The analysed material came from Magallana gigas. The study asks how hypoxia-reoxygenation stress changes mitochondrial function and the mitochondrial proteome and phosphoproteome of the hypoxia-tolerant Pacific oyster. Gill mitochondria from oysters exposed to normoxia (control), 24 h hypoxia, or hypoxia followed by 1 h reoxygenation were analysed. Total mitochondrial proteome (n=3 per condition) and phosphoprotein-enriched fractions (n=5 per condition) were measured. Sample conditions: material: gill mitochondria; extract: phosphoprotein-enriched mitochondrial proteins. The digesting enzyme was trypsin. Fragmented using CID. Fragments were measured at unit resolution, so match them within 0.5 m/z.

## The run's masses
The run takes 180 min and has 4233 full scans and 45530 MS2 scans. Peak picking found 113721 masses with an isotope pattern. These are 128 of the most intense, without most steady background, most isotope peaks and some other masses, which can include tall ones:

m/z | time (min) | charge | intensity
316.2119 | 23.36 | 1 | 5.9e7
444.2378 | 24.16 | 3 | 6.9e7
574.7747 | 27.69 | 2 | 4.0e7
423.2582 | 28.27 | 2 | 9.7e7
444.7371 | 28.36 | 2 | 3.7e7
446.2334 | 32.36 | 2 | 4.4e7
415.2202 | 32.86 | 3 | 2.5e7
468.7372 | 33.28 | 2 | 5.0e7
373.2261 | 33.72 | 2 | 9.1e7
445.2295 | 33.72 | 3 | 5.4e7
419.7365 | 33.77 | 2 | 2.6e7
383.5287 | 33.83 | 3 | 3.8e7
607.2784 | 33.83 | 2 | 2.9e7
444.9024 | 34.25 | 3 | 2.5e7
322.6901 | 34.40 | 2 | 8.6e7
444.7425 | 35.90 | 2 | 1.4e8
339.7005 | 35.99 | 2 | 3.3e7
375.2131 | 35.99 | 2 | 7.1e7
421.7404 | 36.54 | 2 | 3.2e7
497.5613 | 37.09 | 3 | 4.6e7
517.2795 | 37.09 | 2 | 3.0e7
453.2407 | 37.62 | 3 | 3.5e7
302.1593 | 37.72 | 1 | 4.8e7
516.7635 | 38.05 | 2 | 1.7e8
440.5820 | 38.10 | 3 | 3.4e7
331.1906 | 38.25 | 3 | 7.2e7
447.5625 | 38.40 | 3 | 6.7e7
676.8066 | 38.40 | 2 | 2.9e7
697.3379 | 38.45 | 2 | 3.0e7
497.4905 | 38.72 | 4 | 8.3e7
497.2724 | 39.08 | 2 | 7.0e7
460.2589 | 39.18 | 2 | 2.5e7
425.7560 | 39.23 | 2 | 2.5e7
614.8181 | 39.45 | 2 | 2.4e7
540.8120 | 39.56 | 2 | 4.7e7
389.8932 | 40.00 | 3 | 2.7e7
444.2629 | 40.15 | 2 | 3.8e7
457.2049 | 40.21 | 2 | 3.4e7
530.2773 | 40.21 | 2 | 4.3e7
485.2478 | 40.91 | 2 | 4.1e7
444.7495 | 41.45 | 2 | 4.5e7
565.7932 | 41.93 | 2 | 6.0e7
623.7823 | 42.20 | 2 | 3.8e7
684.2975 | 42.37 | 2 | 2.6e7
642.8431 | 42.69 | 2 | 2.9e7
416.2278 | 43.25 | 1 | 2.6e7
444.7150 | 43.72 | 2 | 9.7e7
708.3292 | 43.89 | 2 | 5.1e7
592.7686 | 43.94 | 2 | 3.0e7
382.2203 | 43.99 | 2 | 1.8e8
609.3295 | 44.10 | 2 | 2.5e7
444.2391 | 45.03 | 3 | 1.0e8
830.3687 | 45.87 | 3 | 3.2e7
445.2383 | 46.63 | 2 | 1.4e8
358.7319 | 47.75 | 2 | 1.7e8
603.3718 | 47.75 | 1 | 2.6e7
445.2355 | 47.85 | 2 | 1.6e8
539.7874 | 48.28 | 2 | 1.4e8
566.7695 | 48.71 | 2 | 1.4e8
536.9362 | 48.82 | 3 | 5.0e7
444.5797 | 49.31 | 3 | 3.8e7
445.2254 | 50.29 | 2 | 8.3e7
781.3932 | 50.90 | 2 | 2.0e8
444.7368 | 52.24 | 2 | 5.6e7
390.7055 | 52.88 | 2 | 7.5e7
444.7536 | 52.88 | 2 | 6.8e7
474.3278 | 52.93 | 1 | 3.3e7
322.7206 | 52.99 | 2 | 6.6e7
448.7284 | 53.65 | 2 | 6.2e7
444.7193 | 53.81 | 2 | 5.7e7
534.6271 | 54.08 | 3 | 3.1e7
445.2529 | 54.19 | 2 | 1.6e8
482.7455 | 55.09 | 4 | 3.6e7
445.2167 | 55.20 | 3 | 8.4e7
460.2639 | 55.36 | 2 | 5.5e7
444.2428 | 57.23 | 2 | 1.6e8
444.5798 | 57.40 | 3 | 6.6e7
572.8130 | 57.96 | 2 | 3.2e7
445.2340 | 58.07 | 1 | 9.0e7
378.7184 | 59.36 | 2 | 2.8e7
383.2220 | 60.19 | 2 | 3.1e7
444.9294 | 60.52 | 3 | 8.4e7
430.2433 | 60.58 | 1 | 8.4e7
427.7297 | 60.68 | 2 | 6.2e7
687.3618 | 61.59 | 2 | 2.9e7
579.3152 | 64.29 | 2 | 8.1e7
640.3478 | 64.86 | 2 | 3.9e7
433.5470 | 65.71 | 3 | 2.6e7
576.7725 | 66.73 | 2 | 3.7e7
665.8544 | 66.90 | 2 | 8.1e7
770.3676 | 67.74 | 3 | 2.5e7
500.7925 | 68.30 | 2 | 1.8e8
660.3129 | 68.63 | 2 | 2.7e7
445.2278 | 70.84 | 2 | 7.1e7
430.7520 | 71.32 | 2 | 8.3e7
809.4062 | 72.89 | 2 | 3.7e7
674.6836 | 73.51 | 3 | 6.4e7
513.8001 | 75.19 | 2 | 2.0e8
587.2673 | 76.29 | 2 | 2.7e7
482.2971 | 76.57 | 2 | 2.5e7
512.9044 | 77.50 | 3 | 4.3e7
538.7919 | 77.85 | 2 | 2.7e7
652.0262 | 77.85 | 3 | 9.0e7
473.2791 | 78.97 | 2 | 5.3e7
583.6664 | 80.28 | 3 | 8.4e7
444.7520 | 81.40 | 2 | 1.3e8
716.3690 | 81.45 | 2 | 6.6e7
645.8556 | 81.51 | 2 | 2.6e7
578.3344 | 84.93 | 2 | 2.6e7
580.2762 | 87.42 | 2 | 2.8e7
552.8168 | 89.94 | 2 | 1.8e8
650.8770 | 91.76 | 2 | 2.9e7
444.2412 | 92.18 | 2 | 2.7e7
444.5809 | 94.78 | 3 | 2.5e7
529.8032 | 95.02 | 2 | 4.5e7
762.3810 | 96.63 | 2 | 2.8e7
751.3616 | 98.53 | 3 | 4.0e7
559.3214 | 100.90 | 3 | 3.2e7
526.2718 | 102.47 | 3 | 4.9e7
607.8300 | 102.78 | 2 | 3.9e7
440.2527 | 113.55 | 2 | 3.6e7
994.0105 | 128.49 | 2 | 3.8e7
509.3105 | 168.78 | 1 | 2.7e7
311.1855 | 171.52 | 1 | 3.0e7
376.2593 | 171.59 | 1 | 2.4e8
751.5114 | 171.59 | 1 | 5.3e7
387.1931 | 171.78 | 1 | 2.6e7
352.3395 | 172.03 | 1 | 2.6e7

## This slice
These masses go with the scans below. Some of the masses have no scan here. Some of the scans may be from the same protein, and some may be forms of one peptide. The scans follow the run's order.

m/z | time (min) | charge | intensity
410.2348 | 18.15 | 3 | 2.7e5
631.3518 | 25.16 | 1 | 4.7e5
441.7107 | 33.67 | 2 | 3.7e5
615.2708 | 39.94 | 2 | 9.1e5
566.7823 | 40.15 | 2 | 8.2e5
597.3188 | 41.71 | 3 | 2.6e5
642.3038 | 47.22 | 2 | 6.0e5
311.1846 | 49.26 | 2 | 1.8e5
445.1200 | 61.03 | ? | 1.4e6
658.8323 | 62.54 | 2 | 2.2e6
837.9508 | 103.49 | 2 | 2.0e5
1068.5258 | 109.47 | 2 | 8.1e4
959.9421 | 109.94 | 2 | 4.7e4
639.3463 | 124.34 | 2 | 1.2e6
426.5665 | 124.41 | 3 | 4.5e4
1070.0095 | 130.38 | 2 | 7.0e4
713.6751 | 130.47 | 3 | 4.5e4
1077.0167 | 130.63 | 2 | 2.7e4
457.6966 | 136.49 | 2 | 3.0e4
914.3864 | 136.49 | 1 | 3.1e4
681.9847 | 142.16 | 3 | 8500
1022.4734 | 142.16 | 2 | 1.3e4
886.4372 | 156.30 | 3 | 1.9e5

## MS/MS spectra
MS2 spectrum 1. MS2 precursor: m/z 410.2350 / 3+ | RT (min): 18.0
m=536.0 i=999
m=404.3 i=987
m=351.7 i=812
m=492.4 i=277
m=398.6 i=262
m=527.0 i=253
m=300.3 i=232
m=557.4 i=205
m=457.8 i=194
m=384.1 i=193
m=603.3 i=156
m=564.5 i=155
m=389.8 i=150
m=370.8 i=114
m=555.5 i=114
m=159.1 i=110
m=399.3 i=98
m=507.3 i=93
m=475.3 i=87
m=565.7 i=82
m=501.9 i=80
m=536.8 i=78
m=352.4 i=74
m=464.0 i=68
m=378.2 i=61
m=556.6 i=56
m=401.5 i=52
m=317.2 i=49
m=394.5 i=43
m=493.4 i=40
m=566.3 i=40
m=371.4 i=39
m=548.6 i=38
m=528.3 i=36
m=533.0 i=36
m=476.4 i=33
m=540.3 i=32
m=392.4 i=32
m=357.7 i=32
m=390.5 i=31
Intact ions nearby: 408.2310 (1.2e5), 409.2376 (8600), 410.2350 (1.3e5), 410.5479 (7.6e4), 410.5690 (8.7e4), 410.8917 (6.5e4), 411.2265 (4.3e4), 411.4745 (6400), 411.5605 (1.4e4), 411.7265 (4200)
Top hit: TGSGGKPGEVVIK - 0.90
From: UspA domain-containing protein (A0A8W8M2T9, Magallana gigas)
Fragment ions:
371.4,y7++
464.0,y9++
492.4,y10++
536.0,y11++
564.5,y12++
159.1,b2
527.0,y11-H2O++
351.7,y11-H2O+++
555.5,y12-H2O++
404.3,precursor-H2O+++

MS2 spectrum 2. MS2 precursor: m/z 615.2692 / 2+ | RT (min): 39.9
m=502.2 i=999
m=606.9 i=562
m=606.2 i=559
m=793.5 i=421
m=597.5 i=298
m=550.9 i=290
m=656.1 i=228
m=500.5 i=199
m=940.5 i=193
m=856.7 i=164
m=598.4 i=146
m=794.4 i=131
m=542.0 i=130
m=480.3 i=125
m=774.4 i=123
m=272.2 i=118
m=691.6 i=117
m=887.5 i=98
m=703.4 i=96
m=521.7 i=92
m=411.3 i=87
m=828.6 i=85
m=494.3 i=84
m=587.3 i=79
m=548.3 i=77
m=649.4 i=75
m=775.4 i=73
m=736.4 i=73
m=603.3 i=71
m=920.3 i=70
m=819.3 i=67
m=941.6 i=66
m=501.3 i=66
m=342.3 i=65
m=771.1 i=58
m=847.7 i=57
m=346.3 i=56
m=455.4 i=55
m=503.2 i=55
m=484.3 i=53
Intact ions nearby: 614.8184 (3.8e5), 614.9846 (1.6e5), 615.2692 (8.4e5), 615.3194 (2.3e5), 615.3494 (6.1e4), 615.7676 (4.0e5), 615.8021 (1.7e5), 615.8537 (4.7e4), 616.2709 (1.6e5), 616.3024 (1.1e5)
Top hit: [Acetyl]-SC[Carbamidomethyl]FGSTHTYK - 0.99
From: Calpain-5 (CGI_10008828, K1R1C6, Magallana gigas)
Fragment ions:
411.3,y3
548.3,y4
649.4,y5
736.4,y6
793.5,y7
940.5,y8
550.9,y9++
494.3,b4
819.3,b7
920.3,b8
272.2,b2-H2O
606.2,precursor-H2O++
794.4,y7 iso1
941.6,y8 iso1

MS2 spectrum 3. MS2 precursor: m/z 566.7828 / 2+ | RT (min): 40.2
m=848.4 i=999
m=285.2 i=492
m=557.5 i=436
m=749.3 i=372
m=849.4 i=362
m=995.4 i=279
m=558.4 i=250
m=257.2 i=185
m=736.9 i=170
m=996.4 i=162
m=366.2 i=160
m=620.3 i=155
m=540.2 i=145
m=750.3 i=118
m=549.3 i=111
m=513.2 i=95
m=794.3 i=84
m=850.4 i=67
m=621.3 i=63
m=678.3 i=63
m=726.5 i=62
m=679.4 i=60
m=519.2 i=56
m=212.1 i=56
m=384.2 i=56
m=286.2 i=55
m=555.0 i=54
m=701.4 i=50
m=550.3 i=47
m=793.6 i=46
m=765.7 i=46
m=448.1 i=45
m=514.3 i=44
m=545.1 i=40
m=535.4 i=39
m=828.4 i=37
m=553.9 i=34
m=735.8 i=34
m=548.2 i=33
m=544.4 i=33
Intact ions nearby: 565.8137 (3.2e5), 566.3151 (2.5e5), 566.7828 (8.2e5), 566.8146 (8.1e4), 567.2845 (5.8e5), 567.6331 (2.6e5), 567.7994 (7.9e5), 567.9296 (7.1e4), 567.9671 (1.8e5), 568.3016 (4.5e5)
Top hit: HFVETAIC[Carbamidomethyl]R - 0.99
From: Calpain-5 (CGI_10008828, K1R1C6, Magallana gigas)
Fragment ions:
448.1,y3
519.2,y4
620.3,y5
749.3,y6
848.4,y7
995.4,y8
285.2,b2
384.2,b3
513.2,b4
257.2,a2 or b4++
366.2,b3-H2O or y6-H2O++
557.5,precursor-H2O++
514.3,b4 iso1
621.3,y5 iso1
750.3,y6 iso1
849.4,y7 iso1
996.4,y8 iso1

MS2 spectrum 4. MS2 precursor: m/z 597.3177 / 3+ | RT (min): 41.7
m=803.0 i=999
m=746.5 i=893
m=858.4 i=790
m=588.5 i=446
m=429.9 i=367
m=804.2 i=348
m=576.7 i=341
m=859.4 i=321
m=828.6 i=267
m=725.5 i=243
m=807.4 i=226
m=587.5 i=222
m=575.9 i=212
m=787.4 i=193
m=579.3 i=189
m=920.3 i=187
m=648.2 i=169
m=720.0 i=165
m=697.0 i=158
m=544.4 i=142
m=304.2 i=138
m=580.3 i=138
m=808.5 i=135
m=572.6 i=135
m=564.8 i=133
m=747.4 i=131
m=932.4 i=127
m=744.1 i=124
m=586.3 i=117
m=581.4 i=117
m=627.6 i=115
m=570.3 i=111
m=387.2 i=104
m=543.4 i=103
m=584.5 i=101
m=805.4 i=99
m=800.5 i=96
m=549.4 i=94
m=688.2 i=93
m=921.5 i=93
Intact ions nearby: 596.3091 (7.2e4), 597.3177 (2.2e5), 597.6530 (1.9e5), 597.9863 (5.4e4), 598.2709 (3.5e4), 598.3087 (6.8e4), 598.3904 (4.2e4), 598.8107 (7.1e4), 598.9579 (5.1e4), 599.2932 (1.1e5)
Top hit: [Carbamidomethyl]-KLVENYKPLTNEER - 0.90
From: 14-3-3 protein zeta (CGI_10014966, K1P9N7, Magallana gigas)
Fragment ions:
304.2,y2
648.2,y5
858.4,y7
429.9,y7++
697.0,y11++
746.5,y12++
803.0,y13++
932.4,b7
744.1,b12++
787.4,b6-NH3
859.4,y7 iso1

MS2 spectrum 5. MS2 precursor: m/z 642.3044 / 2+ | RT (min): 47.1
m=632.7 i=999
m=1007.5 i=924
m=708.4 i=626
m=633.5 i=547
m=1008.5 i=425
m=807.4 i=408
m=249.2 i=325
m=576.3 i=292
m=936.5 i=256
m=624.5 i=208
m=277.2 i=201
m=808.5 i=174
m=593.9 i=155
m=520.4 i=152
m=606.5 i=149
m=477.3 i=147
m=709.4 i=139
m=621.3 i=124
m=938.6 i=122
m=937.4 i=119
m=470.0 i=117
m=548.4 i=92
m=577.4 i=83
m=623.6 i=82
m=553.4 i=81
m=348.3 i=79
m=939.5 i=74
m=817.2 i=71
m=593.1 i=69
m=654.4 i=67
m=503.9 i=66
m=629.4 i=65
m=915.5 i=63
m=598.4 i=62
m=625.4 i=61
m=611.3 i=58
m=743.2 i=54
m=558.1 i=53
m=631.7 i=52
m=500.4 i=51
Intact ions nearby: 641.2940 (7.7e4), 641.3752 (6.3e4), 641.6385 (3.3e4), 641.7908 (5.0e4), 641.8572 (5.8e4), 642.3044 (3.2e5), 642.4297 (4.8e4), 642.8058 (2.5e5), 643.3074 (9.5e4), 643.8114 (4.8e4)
Top hit: YLAEVSTDEEK - 0.99
From: 14-3-3 protein zeta (CGI_10014966, K1P9N7, Magallana gigas)
Fragment ions:
520.4,y4
621.3,y5
708.4,y6
807.4,y7
936.5,y8
1007.5,y9
277.2,b2
348.3,b3
477.3,b4
576.3,b5
249.2,a2
577.4,b5 iso1
709.4,y6 iso1
808.5,y7 iso1
937.4,y8 iso1

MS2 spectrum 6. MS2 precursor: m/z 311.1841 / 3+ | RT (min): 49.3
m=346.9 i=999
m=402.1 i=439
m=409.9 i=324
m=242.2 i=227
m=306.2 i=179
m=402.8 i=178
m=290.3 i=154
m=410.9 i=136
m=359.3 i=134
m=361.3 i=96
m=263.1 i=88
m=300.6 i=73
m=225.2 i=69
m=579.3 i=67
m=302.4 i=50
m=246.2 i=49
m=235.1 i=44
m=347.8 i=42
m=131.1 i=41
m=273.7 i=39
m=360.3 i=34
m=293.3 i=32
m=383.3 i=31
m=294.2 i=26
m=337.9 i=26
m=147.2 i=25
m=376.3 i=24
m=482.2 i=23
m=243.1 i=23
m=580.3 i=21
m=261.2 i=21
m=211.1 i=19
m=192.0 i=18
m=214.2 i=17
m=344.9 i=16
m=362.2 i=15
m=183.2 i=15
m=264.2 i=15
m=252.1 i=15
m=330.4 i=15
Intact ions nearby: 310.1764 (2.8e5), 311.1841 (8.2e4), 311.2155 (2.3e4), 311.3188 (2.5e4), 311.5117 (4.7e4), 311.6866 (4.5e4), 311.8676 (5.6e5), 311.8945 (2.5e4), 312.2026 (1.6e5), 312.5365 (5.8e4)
Top hit: no confident match

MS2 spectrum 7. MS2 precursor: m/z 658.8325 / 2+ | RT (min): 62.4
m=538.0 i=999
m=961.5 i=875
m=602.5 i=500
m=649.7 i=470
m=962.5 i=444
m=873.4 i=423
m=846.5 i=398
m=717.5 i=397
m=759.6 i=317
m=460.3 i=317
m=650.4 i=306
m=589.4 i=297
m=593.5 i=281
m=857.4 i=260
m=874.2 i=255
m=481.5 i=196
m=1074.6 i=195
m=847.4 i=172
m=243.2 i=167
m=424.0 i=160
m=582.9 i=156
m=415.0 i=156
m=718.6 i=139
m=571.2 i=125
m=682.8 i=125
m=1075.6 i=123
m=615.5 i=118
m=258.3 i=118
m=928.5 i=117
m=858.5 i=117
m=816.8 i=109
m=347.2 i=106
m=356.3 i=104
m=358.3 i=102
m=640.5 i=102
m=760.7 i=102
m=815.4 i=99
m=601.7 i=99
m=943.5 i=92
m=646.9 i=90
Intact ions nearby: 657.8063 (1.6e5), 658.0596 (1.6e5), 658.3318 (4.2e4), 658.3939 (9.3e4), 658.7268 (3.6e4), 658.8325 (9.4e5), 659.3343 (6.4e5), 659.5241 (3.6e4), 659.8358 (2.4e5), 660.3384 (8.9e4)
Top hit: [Acetyl]-AEIDEKELAEK - 0.99
From: 40S ribosomal protein S15 (CGI_10021692, K1Q2Y1, Magallana gigas)
Fragment ions:
347.2,y3
460.3,y4
589.4,y5
717.5,y6
846.5,y7
424.0,y7++
961.5,y8
481.5,y8++
1074.6,y9
538.0,y9++
602.5,y10++
243.2,b2
356.3,b3
857.4,b7
593.5,y10-H2O++
649.7,precursor-H2O++
718.6,y6 iso1
847.4,y7 iso1
858.5,b7 iso1
962.5,y8 iso1
1075.6,y9 iso1

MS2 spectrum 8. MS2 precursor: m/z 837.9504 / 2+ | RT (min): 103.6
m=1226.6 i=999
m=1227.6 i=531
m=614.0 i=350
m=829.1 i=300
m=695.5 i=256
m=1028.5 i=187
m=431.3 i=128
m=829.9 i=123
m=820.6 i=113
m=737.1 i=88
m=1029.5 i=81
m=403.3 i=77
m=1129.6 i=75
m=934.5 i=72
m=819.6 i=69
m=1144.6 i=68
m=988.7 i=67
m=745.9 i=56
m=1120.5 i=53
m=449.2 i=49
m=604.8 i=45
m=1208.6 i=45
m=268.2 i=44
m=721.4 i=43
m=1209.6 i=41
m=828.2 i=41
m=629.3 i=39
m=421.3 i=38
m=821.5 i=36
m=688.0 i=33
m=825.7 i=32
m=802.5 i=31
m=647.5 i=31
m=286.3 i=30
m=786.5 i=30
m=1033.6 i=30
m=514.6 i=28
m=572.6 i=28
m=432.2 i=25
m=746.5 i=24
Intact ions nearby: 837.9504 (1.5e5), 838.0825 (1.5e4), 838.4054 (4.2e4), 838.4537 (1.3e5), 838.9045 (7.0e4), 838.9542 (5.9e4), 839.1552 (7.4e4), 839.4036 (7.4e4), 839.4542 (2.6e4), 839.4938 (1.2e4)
Top hit: LATYPTPENIVELSK - 0.99
From: 39S ribosomal protein L9, mitochondrial (CGI_10012755, K1P3R7, Magallana gigas)
Fragment ions:
802.5,y7
1028.5,y9
1129.6,y10
1226.6,y11
614.0,y11++
695.5,y12++
745.9,y13++
286.3,b3
449.2,b4
647.5,b6
1208.6,y11-H2O
737.1,y13-H2O++
268.2,b3-H2O
431.3,b4-H2O
629.3,b6-H2O
421.3,a4
829.1,precursor-H2O++
829.9,precursor-NH3++
432.2,b4-H2O iso1
1029.5,y9 iso1
1227.6,y11 iso1

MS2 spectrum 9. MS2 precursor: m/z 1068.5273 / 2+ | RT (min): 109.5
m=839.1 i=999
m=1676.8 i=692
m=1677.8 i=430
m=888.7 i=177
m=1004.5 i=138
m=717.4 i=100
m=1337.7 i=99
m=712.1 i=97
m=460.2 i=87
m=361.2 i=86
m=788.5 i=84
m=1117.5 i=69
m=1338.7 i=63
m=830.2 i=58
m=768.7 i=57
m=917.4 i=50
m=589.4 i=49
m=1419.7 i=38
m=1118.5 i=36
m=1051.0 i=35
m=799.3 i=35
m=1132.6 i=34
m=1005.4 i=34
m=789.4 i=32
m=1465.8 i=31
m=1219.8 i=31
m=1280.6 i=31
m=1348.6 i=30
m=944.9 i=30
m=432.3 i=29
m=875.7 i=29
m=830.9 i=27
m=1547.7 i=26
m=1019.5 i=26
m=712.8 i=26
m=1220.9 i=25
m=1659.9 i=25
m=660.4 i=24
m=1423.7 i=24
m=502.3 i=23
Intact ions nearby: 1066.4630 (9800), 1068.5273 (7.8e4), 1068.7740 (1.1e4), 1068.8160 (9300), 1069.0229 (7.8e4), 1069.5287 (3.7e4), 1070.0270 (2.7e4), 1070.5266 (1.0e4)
Top hit: SC[Carbamidomethyl]LVPNQGYLSEAGASLVDR - 0.99
From: Phosphatidylinositol 4-kinase type 2 (CGI_10009014, K1PPV5, Magallana gigas)
Fragment ions:
502.3,y4
589.4,y5
660.4,y6
717.4,y7
788.5,y8
917.4,y9
1004.5,y10
1117.5,y11
1280.6,y12
1337.7,y13
1465.8,y14
1676.8,y16
839.1,y16++
888.7,y17++
361.2,b3
460.2,b4
799.3,b7
1019.5,b9
1132.6,b10
1348.6,b12
1419.7,b13
1547.7,b15
1659.9,y16-NH3
432.3,a4
789.4,y8 iso1
1005.4,y10 iso1
1118.5,y11 iso1
1338.7,y13 iso1
1677.8,y16 iso1

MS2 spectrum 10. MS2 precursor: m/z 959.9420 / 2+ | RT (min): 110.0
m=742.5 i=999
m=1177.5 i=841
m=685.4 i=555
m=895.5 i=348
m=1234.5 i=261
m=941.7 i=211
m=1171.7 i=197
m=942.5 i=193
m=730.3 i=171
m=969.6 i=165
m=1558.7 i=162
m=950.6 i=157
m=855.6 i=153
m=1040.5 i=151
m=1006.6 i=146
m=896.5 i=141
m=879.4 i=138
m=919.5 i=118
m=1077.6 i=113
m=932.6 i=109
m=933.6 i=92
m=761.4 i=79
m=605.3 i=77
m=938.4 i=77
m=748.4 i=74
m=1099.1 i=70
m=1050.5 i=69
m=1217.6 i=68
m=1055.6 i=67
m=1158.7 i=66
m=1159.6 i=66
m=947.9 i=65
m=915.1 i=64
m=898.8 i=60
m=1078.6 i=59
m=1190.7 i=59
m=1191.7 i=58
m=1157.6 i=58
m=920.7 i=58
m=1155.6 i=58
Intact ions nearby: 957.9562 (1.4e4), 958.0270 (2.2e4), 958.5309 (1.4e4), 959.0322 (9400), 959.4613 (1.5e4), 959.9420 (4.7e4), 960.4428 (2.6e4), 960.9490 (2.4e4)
Top hit: [Acetyl]-SSESESVMANIGPNIGER - 0.90
From: Stress response protein nhaX (CGI_10005974, K1QG28, Magallana gigas)
Fragment ions:
685.4,y6
742.5,y7
855.6,y8
969.6,y9
1040.5,y10
1171.7,y11
895.5,y17++
748.4,b7
879.4,b8
1177.5,b11
1234.5,b12
1558.7,b15
730.3,b7-H2O
1217.6,b12-NH3

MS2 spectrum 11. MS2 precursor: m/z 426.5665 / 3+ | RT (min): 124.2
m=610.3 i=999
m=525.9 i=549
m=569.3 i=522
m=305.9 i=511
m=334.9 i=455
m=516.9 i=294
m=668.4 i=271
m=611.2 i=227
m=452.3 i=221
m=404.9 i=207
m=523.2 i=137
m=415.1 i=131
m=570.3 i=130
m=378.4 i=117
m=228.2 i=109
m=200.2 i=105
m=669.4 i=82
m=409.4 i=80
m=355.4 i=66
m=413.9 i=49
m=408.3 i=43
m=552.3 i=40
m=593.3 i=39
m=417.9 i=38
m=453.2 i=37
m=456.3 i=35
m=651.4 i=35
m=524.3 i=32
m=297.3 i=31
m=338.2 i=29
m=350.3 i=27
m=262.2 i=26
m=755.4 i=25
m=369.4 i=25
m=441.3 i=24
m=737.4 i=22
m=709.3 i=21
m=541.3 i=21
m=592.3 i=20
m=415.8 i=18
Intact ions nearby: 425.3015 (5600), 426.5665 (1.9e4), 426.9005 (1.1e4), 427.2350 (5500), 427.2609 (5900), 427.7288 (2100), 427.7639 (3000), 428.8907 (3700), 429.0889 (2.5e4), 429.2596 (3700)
Top hit: NILDIVSANYR - 0.99
From: Integrin beta (A0A8W8MKN3, Magallana gigas)
Fragment ions:
338.2,y2
452.3,y3
523.2,y4
262.2,y4++
610.3,y5
305.9,y5++
709.3,y6
355.4,y6++
525.9,y9++
228.2,b2
456.3,b4
569.3,b5
668.4,b6
334.9,b6++
755.4,b7
378.4,b7++
413.9,b8++
592.3,y5-H2O
593.3,y5-NH3
516.9,y9-H2O++
651.4,b6-NH3
737.4,b7-H2O
404.9,b8-H2O++
200.2,a2
453.2,y3 iso1
524.3,y4 iso1
570.3,b5 iso1
611.2,y5 iso1
669.4,b6 iso1

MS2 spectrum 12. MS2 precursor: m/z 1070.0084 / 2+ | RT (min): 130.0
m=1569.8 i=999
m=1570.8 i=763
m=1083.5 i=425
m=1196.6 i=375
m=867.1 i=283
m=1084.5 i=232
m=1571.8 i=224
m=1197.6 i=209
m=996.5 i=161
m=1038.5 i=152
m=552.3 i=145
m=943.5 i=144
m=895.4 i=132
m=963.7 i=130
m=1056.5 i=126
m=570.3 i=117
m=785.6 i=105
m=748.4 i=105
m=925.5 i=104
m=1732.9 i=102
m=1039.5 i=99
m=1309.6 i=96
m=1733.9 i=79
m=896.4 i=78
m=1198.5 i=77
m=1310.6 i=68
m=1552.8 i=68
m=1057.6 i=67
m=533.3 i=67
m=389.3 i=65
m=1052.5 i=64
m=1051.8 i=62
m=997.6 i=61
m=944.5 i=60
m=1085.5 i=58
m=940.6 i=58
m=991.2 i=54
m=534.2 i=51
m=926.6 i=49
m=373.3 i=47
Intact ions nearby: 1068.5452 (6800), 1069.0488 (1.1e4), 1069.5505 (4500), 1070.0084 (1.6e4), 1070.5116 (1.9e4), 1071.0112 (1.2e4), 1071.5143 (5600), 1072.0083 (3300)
Top hit: SATFYPYIISTFNTC[Carbamidomethyl]PEK - 0.99
From: Integrin beta (A0A8W8MKN3, Magallana gigas)
Fragment ions:
373.3,y3
533.3,y4
748.4,y6
895.4,y7
996.5,y8
1083.5,y9
1196.6,y10
1309.6,y11
1569.8,y13
785.6,y13++
1732.9,y14
867.1,y14++
940.6,y15++
991.2,y16++
570.3,b5
943.5,b8
1056.5,b9
1552.8,y13-NH3
389.3,b4-H2O
552.3,b5-H2O
925.5,b8-H2O
1038.5,b9-H2O
896.4,y7 iso1
926.6,b8-H2O iso1
944.5,b8 iso1
997.6,y8 iso1
1039.5,b9-H2O iso1
1057.6,b9 iso1
1084.5,y9 iso1
1197.6,y10 iso1
1310.6,y11 iso1
1570.8,y13 iso1
1733.9,y14 iso1

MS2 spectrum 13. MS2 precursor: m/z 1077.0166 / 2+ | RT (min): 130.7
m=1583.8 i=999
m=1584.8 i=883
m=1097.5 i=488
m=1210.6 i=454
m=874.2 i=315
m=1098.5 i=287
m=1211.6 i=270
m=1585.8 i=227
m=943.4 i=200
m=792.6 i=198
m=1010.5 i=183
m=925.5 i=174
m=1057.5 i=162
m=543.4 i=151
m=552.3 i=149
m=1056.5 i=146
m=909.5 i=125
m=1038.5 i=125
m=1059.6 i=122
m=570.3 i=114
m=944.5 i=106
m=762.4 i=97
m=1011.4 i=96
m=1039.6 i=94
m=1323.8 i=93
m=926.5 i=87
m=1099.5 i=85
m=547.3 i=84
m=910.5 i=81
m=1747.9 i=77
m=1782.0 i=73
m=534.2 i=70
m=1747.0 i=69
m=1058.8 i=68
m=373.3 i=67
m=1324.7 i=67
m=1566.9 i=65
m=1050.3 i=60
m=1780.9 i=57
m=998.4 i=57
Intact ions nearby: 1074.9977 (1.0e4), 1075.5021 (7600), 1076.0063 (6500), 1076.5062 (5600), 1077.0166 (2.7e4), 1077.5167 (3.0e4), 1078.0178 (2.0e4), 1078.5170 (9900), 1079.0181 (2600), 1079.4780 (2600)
Against scan 12, the neutral mass is about 14.02 Da heavier. The peaks in common include scan 12's b5, b8, b9 and y3. Moved by the same mass: scan 12's y4 to 547.3, y6 to 762.4, y7 to 909.5, y8 to 1010.5, y9 to 1097.5.
Top hit: SATFYPYIISTFNTC[Propionamide]PEK - 0.90
From: Integrin beta (A0A8W8MKN3, Magallana gigas)
Fragment ions:
373.3,y3
547.3,y4
762.4,y6
909.5,y7
1010.5,y8
1097.5,y9
1210.6,y10
1323.8,y11
1583.8,y13
792.6,y13++
1747.0,y14
874.2,y14++
998.4,y16++
570.3,b5
943.4,b8
1056.5,b9
1780.9,b15
1566.9,y13-NH3
552.3,b5-H2O
925.5,b8-H2O
1038.5,b9-H2O
910.5,y7 iso1
926.5,b8-H2O iso1
944.5,b8 iso1
1011.4,y8 iso1
1039.6,b9-H2O iso1
1098.5,y9 iso1
1211.6,y10 iso1
1324.7,y11 iso1
1584.8,y13 iso1
1747.9,y14 iso1
1782.0,b15 iso1

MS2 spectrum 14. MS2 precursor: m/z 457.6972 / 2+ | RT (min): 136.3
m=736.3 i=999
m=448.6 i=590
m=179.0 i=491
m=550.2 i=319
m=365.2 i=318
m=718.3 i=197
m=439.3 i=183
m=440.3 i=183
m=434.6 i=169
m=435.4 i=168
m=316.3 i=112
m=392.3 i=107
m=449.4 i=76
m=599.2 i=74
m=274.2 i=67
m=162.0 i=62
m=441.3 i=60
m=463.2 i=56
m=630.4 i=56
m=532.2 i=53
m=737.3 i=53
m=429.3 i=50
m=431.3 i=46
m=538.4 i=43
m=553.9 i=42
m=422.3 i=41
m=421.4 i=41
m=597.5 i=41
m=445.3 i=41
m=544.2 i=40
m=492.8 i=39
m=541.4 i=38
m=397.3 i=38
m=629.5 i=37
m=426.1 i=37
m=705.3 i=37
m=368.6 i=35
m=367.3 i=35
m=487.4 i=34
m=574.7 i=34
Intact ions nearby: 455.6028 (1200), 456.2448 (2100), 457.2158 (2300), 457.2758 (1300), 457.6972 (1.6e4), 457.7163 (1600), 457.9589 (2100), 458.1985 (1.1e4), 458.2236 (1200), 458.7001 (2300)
Top hit: APFFSWC[Carbamidomethyl] - 0.95
From: Phosphatidylinositol 4-kinase type 2 (CGI_10009014, K1PPV5, Magallana gigas)
Fragment ions:
179.0,y1
365.2,y2
599.2,y4
316.3,b3
463.2,b4
550.2,b5
736.3,b6
532.2,b5-H2O
718.3,b6-H2O
448.6,precursor-H2O++
737.3,b6 iso1

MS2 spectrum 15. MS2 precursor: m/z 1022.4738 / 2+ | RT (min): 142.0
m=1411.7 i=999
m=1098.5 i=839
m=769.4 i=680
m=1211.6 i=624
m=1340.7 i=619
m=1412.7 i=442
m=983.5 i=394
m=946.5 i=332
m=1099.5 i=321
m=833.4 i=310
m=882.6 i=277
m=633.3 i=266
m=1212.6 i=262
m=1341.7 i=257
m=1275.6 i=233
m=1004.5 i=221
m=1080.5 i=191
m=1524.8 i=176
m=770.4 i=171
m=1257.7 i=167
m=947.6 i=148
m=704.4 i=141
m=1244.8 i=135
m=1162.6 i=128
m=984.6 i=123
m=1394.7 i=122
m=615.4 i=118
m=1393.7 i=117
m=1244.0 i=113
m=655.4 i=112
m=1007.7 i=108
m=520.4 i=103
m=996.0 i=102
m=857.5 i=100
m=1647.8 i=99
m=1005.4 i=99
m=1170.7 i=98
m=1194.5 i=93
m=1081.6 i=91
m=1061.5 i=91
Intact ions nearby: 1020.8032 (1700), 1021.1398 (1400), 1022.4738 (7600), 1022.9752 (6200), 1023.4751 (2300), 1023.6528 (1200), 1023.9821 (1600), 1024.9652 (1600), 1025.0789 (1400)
Top hit: AFDDAIAELDTLNEESYK - 0.99
From: 14-3-3 protein zeta (CGI_10014966, K1P9N7, Magallana gigas)
Fragment ions:
655.4,y5
769.4,y6
882.6,y7
983.5,y8
1098.5,y9
1211.6,y10
1340.7,y11
1411.7,y12
1524.8,y13
520.4,b5
633.3,b6
704.4,b7
833.4,b8
946.5,b9
1061.5,b10
1162.6,b11
1275.6,b12
1647.8,b15
1080.5,y9-H2O
1194.5,y10-NH3
1393.7,y12-H2O
1394.7,y12-NH3
615.4,b6-H2O
1257.7,b12-H2O
770.4,y6 iso1
947.6,b9 iso1
984.6,y8 iso1
1081.6,y9-H2O iso1
1099.5,y9 iso1
1212.6,y10 iso1
1341.7,y11 iso1
1412.7,y12 iso1

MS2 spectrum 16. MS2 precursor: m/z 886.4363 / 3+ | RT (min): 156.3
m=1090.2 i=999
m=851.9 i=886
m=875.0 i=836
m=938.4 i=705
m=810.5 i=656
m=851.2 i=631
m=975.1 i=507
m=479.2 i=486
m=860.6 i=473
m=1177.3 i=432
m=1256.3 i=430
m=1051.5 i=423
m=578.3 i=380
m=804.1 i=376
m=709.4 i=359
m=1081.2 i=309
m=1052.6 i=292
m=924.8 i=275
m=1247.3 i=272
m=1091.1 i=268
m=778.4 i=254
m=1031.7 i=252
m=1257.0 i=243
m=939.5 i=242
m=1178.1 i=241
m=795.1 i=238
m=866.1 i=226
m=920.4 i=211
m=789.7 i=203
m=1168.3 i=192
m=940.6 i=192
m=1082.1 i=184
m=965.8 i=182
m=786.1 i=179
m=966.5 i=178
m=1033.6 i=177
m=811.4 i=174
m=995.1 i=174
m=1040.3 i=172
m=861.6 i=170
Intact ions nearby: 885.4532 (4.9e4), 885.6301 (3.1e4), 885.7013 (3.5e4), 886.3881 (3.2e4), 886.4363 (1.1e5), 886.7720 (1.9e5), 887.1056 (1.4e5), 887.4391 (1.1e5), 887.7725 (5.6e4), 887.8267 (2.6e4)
Top hit: TTANFDKPEGLFDGLLQTMVC[Propionamide]GTK - 0.40; or other - 0.60
From: Integrin beta (A0A8W8MKN3, Magallana gigas), if the peptide is right
Fragment ions:
479.2,y4
578.3,y5
709.4,y6
810.5,y7
938.4,y8
1051.5,y9
778.4,b7
804.1,b15++
860.6,b16++
924.8,b17++
975.1,b18++
1090.2,b20++
1177.3,b21++
1256.3,b23++
920.4,y8-H2O
795.1,b15-H2O++
1031.7,b19-H2O++
1081.2,b20-H2O++
1168.3,b21-H2O++
1247.3,b23-H2O++
1033.6,y9-H2O or a10
811.4,y7 iso1
939.5,y8 iso1
1052.6,y9 iso1

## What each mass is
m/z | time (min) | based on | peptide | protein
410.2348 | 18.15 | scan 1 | TGSGGKPGEVVIK | UspA domain-containing protein (A0A8W8M2T9)
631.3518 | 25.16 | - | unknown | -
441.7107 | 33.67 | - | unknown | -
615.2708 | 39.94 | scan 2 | [Acetyl]-SC[Carbamidomethyl]FGSTHTYK | Calpain-5 (K1R1C6)
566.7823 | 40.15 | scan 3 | HFVETAIC[Carbamidomethyl]R | Calpain-5 (K1R1C6)
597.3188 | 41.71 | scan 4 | [Carbamidomethyl]-KLVENYKPLTNEER | 14-3-3 protein zeta (K1P9N7)
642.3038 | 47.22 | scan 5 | YLAEVSTDEEK | 14-3-3 protein zeta (K1P9N7)
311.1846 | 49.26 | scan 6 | unknown | -
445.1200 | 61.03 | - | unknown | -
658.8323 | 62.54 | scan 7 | [Acetyl]-AEIDEKELAEK | 40S ribosomal protein S15 (K1Q2Y1)
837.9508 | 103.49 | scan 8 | LATYPTPENIVELSK | 39S ribosomal protein L9, mitochondrial (K1P3R7)
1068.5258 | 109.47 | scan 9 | SC[Carbamidomethyl]LVPNQGYLSEAGASLVDR | Phosphatidylinositol 4-kinase type 2 (K1PPV5)
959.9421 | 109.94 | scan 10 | [Acetyl]-SSESESVMANIGPNIGER | Stress response protein nhaX (K1QG28)
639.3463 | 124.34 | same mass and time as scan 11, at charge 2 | NILDIVSANYR | Integrin beta (A0A8W8MKN3)
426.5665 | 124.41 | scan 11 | NILDIVSANYR | Integrin beta (A0A8W8MKN3)
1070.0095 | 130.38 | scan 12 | SATFYPYIISTFNTC[Carbamidomethyl]PEK | Integrin beta (A0A8W8MKN3)
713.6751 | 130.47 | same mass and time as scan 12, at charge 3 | SATFYPYIISTFNTC[Carbamidomethyl]PEK | Integrin beta (A0A8W8MKN3)
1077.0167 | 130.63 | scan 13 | SATFYPYIISTFNTC[Propionamide]PEK | Integrin beta (A0A8W8MKN3)
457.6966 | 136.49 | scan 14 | APFFSWC[Carbamidomethyl] | Phosphatidylinositol 4-kinase type 2 (K1PPV5)
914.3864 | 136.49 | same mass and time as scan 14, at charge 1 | APFFSWC[Carbamidomethyl] | Phosphatidylinositol 4-kinase type 2 (K1PPV5)
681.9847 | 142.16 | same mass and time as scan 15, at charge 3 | AFDDAIAELDTLNEESYK | 14-3-3 protein zeta (K1P9N7)
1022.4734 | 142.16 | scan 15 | AFDDAIAELDTLNEESYK | 14-3-3 protein zeta (K1P9N7)
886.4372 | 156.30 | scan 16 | TTANFDKPEGLFDGLLQTMVC[Propionamide]GTK (only a guess) | Integrin beta (A0A8W8MKN3), if the peptide is right

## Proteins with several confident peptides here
- Scans 2 and 3: 2 peptides of Calpain-5 (CGI_10008828, K1R1C6, Magallana gigas). These scans cover residues 2-11 and 336-344 of its 643 residues.
- Scans 4, 5 and 15: 3 peptides of 14-3-3 protein zeta (CGI_10014966, K1P9N7, Magallana gigas). These scans cover residues 30-43, 145-155 and 254-271 of its 304 residues.
- Scans 9 and 14: 2 peptides of Phosphatidylinositol 4-kinase type 2 (CGI_10009014, K1PPV5, Magallana gigas). These scans cover residues 258-277 and 552-558 of its 558 residues.
- Scans 11, 12 and 13: 2 peptides of Integrin beta (A0A8W8MKN3, Magallana gigas). These scans cover residues 363-373 and 419-436 of its 799 residues. Scan 16 may belong here too.